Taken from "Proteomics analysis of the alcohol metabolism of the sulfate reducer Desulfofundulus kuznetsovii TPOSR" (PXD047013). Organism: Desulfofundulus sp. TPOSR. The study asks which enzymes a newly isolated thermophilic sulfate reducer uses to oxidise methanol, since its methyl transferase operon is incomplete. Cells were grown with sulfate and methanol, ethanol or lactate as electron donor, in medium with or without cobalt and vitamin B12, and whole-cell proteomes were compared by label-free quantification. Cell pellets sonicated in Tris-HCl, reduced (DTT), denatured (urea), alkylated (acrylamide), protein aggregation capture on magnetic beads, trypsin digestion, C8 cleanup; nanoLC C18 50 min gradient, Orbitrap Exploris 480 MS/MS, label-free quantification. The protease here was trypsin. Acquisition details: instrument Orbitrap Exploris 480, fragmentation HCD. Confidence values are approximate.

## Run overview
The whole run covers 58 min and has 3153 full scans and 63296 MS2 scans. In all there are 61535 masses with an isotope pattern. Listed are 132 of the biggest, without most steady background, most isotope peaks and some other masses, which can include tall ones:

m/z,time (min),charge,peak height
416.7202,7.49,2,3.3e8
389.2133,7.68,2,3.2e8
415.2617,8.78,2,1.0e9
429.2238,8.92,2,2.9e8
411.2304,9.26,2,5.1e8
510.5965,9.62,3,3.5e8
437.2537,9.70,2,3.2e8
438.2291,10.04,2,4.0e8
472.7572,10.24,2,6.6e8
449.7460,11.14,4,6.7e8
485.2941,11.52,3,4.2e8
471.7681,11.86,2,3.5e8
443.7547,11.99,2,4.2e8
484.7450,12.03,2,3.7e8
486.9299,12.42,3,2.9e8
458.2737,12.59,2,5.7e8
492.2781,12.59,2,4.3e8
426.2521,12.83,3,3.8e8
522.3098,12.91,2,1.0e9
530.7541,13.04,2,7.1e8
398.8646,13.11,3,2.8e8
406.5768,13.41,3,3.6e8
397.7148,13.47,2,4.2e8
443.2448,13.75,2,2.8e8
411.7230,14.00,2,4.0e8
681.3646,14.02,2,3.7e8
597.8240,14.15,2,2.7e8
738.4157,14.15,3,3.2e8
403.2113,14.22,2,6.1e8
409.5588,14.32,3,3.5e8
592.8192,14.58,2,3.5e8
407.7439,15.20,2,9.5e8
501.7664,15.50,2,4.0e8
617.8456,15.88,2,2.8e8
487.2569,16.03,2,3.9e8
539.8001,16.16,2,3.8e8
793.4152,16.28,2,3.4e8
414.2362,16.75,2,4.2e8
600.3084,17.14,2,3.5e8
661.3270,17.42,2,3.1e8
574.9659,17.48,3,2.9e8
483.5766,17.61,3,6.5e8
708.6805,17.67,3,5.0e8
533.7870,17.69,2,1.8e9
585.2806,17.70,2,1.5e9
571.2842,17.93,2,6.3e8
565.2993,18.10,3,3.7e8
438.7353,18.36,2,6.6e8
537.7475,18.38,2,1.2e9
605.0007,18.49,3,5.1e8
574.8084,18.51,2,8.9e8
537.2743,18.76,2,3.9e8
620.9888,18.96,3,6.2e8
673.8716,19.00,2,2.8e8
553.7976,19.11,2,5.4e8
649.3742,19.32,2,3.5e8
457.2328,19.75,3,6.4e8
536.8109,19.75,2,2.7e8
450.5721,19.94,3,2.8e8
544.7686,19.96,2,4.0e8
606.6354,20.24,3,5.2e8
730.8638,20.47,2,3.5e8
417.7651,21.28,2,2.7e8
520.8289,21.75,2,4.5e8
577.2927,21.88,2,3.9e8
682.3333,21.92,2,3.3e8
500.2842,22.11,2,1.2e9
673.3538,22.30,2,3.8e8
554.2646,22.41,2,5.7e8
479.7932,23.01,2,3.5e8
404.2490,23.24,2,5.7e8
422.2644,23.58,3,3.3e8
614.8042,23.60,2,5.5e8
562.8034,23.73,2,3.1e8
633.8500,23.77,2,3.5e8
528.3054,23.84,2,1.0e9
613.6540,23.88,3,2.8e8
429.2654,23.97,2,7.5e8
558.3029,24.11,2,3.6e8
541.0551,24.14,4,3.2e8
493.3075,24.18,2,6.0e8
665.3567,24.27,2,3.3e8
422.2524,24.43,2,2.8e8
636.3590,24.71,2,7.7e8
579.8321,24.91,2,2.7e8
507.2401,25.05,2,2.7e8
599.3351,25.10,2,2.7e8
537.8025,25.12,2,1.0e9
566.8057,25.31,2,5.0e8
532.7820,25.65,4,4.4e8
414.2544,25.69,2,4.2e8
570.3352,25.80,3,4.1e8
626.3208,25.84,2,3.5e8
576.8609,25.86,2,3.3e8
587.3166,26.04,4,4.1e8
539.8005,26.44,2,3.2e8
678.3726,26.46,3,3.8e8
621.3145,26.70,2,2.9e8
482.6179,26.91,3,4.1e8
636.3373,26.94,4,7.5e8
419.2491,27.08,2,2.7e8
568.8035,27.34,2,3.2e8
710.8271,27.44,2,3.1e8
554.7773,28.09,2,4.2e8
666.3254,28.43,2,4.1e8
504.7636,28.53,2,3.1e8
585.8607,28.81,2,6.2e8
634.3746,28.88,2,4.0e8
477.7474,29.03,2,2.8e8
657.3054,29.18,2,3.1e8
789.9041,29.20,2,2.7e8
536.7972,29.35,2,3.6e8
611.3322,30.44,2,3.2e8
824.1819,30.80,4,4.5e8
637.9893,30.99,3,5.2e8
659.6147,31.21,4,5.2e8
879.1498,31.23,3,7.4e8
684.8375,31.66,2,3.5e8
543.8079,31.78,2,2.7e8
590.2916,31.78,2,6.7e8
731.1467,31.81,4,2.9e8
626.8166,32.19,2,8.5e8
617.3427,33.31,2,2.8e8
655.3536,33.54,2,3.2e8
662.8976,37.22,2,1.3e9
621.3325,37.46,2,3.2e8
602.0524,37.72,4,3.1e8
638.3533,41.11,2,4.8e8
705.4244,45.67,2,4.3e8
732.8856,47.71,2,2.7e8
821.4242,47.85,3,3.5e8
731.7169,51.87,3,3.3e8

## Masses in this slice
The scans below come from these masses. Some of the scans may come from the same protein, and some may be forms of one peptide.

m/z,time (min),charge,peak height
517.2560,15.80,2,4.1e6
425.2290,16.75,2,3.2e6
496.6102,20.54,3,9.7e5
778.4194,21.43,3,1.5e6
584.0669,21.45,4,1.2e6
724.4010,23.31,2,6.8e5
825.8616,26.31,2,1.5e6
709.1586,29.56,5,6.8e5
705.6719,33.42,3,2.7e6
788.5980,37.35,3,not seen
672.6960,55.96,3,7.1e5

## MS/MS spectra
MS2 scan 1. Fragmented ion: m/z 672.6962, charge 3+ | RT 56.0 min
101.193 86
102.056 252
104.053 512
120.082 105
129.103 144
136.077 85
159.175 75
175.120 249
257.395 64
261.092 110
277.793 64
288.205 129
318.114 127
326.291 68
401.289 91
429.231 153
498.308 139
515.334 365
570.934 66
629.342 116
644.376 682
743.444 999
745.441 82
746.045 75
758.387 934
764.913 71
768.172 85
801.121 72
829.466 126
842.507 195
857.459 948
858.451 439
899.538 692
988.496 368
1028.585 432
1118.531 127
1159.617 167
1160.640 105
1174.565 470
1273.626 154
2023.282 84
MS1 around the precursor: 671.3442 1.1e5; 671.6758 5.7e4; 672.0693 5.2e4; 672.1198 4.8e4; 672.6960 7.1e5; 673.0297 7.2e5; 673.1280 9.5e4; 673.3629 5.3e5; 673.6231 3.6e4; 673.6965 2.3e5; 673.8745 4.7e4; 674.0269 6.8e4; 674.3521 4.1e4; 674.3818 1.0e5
Ions assigned: {"743.444": "y6", "857.459": "b7", "758.387": "b6", "899.538": "y8", "644.376": "y5", "104.053": "Imm-M", "1174.565": "b10", "1028.585": "y9", "988.496": "b8", "515.334": "y4", "102.056": "Imm-E", "175.120": "y1", "842.507": "y7", "1159.617": "y10", "1273.626": "b11", "429.231": "b7^2+", "498.308": "b4", "288.205": "y2", "318.114": "int. MEG", "829.466": "a7", "629.342": "b5", "261.092": "int. ME", "401.289": "y3"}
Assignment: RLLDMEVMEGVVENLLR
Probability correct: 0.99

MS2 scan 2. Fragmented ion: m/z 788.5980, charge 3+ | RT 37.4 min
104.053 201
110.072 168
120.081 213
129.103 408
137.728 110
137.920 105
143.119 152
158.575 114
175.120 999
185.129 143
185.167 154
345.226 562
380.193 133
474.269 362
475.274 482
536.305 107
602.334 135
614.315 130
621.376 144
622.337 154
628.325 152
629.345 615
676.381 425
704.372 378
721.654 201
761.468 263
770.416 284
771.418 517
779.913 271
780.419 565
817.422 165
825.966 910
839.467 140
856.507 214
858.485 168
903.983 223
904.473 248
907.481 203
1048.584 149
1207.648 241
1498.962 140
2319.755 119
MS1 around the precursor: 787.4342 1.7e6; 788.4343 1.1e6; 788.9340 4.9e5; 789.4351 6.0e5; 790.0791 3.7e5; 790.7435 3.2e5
Ions assigned: -
Assignment: unknown

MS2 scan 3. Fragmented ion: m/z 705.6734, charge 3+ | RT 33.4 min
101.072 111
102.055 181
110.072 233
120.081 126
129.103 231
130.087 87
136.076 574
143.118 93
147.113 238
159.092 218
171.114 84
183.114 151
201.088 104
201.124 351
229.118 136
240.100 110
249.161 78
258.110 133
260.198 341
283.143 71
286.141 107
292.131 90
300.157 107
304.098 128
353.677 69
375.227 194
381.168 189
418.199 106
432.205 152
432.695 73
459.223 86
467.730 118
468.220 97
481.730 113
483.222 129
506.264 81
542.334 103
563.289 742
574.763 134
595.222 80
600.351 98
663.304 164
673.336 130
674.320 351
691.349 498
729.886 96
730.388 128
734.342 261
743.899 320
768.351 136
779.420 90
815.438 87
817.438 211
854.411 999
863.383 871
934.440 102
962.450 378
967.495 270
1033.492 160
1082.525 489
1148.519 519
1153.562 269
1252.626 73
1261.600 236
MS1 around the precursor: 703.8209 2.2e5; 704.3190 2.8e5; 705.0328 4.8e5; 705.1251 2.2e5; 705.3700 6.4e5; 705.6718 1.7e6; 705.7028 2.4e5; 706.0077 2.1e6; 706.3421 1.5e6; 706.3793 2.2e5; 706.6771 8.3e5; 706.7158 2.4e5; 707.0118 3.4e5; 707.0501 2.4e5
Ions assigned: {"854.411": "y7", "863.383": "b8", "563.289": "y5", "136.076": "Imm-Y", "1148.519": "b11", "691.349": "y6", "1082.525": "y9", "962.450": "b9", "201.124": "int. EV-28", "674.320": "y6-17", "260.198": "y2", "967.495": "y8", "1153.562": "y10", "734.342": "b7", "147.113": "y1", "1261.600": "b12", "110.072": "Imm-H", "129.103": "y1-18", "159.092": "Imm-W", "375.227": "y3", "381.168": "b3", "102.055": "Imm-E", "663.304": "b6", "1033.492": "b10", "229.118": "int. EV", "768.351": "b14-17^2+", "574.763": "b11^2+", "673.336": "y6-18", "483.222": "int. PGQAE", "304.098": "int. GMD", "481.730": "b9^2+", "101.072": "Imm-Q", "300.157": "int. AEV", "286.141": "int. VAD", "201.088": "int. AE", "143.118": "int. VA-28", "292.131": "int. YQ", "130.087": "y1-17", "171.114": "int. VA", "506.264": "y4", "1252.626": "y11", "283.143": "int. PGQ"}
Assignment: GWHPGQAEVADLYQGMDLK
Probability correct: 0.75

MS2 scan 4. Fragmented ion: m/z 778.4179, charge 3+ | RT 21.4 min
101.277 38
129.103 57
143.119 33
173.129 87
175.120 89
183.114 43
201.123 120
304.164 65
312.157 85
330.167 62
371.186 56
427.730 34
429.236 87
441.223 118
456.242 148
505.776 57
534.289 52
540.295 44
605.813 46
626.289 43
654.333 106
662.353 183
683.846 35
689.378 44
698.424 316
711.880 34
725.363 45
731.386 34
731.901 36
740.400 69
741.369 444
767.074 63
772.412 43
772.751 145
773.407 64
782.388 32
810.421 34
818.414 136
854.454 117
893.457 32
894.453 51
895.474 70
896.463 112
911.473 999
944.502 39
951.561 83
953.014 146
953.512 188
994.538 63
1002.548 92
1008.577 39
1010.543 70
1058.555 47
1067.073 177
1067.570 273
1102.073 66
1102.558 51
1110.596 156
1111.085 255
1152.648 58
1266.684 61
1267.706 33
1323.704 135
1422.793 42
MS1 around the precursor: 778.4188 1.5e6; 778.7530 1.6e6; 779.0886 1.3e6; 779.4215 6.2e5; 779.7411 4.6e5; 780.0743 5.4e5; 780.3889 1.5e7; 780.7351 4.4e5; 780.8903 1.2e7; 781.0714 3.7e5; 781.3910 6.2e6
Ions assigned: {"911.473": "y8", "741.369": "y6", "698.424": "b6", "1067.570": "y10", "953.512": "y19^2+ isotope", "662.353": "b14^2+", "1067.073": "y21^2+", "1110.596": "y22^2+", "456.242": "y8^2+", "953.014": "y19^2+", "772.751": "precursor-17^3+", "818.414": "y17^2+", "1323.704": "b14", "201.123": "b2", "441.223": "y3", "854.454": "y7", "896.463": "y18^2+", "654.333": "y5", "1002.548": "y20^2+", "175.120": "y1", "173.129": "a2", "429.236": "b4", "312.157": "b3-18", "951.561": "b9", "1010.543": "y9", "740.400": "b16^2+", "1102.073": "y22-17^2+", "304.164": "y2", "330.167": "b3", "1266.684": "b13", "1152.648": "b12", "505.776": "y9^2+", "371.186": "y6^2+", "534.289": "y10^2+", "894.453": "y8-17", "1058.555": "y21-17^2+", "540.295": "y4", "772.412": "precursor-18^3+", "183.114": "b2-18", "1422.793": "b15", "1008.577": "b10", "944.502": "y19-17^2+", "731.901": "b16-17^2+", "427.730": "y7^2+", "711.880": "b15^2+", "731.386": "b16-18^2+", "893.457": "y8-18"}
Assignment: LSEVLRPGVGSGNGVGLSNVHER
Probability correct: 0.99

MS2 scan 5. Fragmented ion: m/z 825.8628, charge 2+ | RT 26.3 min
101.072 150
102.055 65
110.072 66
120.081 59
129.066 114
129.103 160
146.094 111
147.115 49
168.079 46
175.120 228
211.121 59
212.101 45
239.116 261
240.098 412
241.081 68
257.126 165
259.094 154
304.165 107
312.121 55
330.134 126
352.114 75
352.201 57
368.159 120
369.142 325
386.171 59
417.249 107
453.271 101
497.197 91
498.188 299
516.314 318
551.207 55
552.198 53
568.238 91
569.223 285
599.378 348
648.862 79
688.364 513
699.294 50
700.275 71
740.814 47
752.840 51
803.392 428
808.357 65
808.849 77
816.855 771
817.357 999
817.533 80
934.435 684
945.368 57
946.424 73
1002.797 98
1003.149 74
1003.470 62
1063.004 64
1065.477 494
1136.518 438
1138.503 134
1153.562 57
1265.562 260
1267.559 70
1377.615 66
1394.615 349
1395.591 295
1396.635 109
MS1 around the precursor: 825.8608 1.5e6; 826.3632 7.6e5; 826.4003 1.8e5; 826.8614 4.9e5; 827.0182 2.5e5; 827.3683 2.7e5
Ions assigned: {"817.357": "precursor-17^2+", "816.855": "precursor-18^2+", "934.435": "y8", "688.364": "y6", "1065.477": "y9", "1136.518": "y10", "803.392": "y7", "240.098": "b2-17", "1394.615": "y12", "369.142": "b3-17", "516.314": "y4", "498.188": "b4-17", "569.223": "b5-17", "239.116": "b2-18", "1265.562": "y11", "175.120": "y1", "257.126": "b2", "259.094": "int. EE", "101.072": "a1", "330.134": "int. EEA", "368.159": "b3-18", "417.249": "y3", "304.165": "y2", "568.238": "b5-18", "497.197": "b4-18", "700.275": "b6-17", "102.055": "Imm-E", "386.171": "b3", "312.121": "int. EEA-18", "752.840": "y13-18^2+"}
Assignment: QQEEAMMDGDVLER
Probability correct: 0.99

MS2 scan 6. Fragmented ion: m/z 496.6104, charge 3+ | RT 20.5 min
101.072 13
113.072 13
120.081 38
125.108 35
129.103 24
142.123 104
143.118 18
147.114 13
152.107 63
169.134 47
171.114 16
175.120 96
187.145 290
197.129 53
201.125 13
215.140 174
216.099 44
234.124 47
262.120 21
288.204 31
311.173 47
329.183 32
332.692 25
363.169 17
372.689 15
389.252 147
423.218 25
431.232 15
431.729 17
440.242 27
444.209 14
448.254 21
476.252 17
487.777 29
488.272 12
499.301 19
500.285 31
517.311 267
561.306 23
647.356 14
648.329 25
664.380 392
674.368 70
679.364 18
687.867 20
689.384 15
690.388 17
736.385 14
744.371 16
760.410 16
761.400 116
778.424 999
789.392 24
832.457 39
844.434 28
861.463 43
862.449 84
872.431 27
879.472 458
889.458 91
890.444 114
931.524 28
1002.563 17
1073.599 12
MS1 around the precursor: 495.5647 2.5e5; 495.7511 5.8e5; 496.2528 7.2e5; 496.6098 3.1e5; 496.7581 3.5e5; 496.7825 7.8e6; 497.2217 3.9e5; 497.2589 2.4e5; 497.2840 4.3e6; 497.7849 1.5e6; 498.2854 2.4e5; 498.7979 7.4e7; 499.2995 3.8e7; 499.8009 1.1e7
Ions assigned: {"832.457": "y7", "931.524": "y8", "648.329": "y5", "129.103": "y1-18", "687.867": "y13^2+", "1002.563": "y9", "147.114": "y1", "201.125": "b2", "1073.599": "y10"}
Assignment: ISDVAAVAITDREK
Probability correct: 0.90

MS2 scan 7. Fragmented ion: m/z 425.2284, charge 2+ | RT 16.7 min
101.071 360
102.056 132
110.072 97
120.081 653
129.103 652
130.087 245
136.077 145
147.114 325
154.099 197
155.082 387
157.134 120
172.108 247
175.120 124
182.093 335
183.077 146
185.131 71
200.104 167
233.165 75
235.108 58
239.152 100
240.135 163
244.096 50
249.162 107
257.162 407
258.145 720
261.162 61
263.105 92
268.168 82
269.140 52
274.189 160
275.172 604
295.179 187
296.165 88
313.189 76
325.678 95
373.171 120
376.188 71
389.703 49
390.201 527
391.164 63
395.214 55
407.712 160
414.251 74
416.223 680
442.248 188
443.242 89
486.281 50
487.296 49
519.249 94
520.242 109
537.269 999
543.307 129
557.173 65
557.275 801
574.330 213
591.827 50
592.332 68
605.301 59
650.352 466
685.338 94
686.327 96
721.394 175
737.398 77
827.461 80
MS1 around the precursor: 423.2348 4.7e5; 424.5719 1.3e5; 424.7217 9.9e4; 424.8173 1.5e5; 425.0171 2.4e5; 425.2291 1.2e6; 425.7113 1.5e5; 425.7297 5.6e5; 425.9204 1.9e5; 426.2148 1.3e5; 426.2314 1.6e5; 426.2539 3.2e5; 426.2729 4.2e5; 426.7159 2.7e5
Ions assigned: {"537.269": "y4", "557.275": "b5-18", "258.145": "y2-17", "416.223": "precursor-18^2+", "120.081": "Imm-F", "129.103": "y1-18", "275.172": "y2", "390.201": "y3", "650.352": "y5", "257.162": "y2-18", "101.071": "a1", "182.093": "b2-18", "147.114": "y1", "172.108": "a2", "130.087": "y1-17", "442.248": "b4-18", "295.179": "b3-18", "721.394": "y6", "200.104": "b2", "183.077": "b2-17", "157.134": "int. AL-28", "373.171": "y3-17", "520.242": "y4-17", "686.327": "b6-17", "325.678": "y5^2+", "685.338": "b6-18", "263.105": "int. FD", "296.165": "b3-17", "313.189": "b3", "233.165": "int. LF-28", "376.188": "int. LFD", "185.131": "int. AL", "391.164": "int. FDQ", "261.162": "int. LF", "235.108": "int. FD-28", "269.140": "y4^2+", "244.096": "int. DQ"}
Assignment: QALFDQK
Probability correct: 0.99

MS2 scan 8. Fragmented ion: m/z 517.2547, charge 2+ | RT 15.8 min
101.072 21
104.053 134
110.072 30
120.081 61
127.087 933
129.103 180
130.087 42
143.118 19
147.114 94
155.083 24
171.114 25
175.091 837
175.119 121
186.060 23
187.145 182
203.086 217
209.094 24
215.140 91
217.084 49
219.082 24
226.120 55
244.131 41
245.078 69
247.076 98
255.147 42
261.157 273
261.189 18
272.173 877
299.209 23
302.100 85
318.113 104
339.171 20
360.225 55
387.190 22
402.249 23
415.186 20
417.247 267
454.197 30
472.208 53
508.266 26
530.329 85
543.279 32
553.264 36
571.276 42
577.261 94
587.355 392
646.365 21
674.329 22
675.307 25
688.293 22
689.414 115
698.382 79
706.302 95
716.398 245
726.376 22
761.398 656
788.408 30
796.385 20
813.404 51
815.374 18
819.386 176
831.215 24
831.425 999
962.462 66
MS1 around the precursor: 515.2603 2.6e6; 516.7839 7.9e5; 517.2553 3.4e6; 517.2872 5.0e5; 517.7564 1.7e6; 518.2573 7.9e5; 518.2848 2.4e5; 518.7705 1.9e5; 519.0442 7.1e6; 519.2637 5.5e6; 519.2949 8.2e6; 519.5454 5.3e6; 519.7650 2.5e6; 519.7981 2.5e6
Ions assigned: -
Assignment: no peptide assigned

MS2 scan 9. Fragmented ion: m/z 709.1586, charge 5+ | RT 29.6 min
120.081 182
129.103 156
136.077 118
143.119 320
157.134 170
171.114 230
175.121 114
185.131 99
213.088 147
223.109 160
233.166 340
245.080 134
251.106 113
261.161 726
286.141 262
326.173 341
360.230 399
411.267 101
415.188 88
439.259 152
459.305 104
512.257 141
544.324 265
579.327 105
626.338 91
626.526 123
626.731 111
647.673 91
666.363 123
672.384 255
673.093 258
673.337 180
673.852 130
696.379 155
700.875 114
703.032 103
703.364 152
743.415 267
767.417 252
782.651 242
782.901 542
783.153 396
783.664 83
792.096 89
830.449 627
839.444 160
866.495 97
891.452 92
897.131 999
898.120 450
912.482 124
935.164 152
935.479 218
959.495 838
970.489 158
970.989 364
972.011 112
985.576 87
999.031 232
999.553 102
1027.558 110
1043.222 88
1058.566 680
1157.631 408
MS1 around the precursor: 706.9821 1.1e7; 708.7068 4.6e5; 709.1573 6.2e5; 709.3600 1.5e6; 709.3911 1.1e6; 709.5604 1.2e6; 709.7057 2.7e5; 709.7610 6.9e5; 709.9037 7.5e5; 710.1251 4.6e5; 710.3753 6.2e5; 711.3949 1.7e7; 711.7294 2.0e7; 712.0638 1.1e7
Ions assigned: -
Assignment: none found

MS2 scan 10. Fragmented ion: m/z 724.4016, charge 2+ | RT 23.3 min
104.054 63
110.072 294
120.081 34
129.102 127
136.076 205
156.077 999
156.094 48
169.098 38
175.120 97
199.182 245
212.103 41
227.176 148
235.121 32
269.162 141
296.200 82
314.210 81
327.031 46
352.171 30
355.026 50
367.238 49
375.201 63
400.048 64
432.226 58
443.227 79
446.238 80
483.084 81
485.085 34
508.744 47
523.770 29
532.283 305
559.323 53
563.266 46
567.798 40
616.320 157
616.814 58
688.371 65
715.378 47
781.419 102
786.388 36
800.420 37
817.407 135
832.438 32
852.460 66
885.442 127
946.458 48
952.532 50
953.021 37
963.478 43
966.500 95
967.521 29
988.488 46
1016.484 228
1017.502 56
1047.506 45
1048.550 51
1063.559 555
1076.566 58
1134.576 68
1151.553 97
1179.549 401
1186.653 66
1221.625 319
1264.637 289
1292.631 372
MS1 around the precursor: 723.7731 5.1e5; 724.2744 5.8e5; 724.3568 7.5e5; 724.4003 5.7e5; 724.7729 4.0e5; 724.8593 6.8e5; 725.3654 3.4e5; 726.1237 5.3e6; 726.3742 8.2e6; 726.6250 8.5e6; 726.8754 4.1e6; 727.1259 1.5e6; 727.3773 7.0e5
Ions assigned: {"1063.559": "y10", "1221.625": "y12", "532.283": "y10^2+", "199.182": "a2", "136.076": "Imm-Y", "227.176": "b2", "781.419": "y7", "175.120": "y1", "966.500": "y9", "296.200": "b3-18", "314.210": "b3", "1134.576": "y11", "852.460": "y8", "367.238": "b4-18", "567.798": "y11^2+", "523.770": "y10-17^2+"}
Assignment: IISAPNAGTSVYVR
Probability correct: 0.99

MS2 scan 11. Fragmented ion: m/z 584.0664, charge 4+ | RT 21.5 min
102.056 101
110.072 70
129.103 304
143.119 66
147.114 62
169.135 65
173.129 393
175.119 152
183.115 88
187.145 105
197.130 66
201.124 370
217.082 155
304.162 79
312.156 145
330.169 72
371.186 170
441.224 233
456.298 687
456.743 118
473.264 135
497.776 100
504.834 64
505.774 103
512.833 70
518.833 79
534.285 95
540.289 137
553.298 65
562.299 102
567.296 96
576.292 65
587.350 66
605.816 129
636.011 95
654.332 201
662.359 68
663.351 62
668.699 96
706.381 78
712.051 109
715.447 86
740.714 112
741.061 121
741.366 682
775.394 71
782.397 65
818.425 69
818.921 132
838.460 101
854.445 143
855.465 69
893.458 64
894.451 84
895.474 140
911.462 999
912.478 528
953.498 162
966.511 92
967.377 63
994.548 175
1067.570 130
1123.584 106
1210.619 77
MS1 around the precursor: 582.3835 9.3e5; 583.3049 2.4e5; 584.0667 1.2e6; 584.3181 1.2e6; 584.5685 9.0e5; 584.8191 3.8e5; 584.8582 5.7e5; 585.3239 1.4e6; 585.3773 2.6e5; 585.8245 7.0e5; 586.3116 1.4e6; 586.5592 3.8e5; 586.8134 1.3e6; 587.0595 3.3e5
The same neutral mass as scan 4, at another charge and at about the same time. Recurring here: scan 4's y6, y6^2+, y7, y8, y9^2+, y10, y10^2+ and y17^2+.
Ions assigned: {"911.462": "y8", "741.366": "y6", "173.129": "a2", "201.124": "b2", "441.224": "y3", "654.332": "y5", "371.186": "y6^2+", "217.082": "int. SE", "175.119": "y1", "312.156": "b3-18", "854.445": "y7", "540.289": "y4", "818.921": "y17^2+ isotope", "1067.570": "y10", "740.714": "y22^3+", "505.774": "y9^2+", "102.056": "Imm-E", "668.699": "y20^3+", "534.285": "y10^2+", "183.115": "b2-18", "894.451": "y8-17", "304.162": "y2", "330.169": "b3", "110.072": "Imm-H", "818.425": "y17^2+", "662.359": "b14^2+", "893.458": "y8-18"}
Assignment: LSEVLRPGVGSGNGVGLSNVHER
Probability correct: 0.99

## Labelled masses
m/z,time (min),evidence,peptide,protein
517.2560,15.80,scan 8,no label,-
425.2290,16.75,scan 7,QALFDQK,Flagellar biosynthesis protein FlhF (A0A1M6FVQ5)
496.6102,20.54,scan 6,ISDVAAVAITDREK,histidine kinase (A0A1M6ANE7)
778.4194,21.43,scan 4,LSEVLRPGVGSGNGVGLSNVHER,histidine kinase (A0A1M6ANE7)
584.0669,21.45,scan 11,LSEVLRPGVGSGNGVGLSNVHER,histidine kinase (A0A1M6ANE7)
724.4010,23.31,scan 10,IISAPNAGTSVYVR,histidine kinase (A0A1M6ANE7)
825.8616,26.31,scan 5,QQEEAMMDGDVLER,Flagellar biosynthesis protein FlhF (A0A1M6FVQ5)
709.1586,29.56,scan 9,no label,-
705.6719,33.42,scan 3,GWHPGQAEVADLYQGMDLK (uncertain),-
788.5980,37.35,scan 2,no label,-
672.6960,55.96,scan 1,RLLDMEVMEGVVENLLR,Flagellar biosynthesis protein FlhF (A0A1M6FVQ5)

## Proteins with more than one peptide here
- Scans 1, 5 and 7: 3 peptides of Flagellar biosynthesis protein FlhF (SAMN02745219_01568, A0A1M6FVQ5, Desulfofundulus thermosubterraneus). These scans cover residues 153-166, 170-186 and 248-254 of its 428 residues.
- Scans 4, 6, 10 and 11: 3 peptides of histidine kinase (SAMN02745219_00215, A0A1M6ANE7, Desulfofundulus thermosubterraneus). These scans cover residues 101-114, 372-394 and 407-420 of its 443 residues.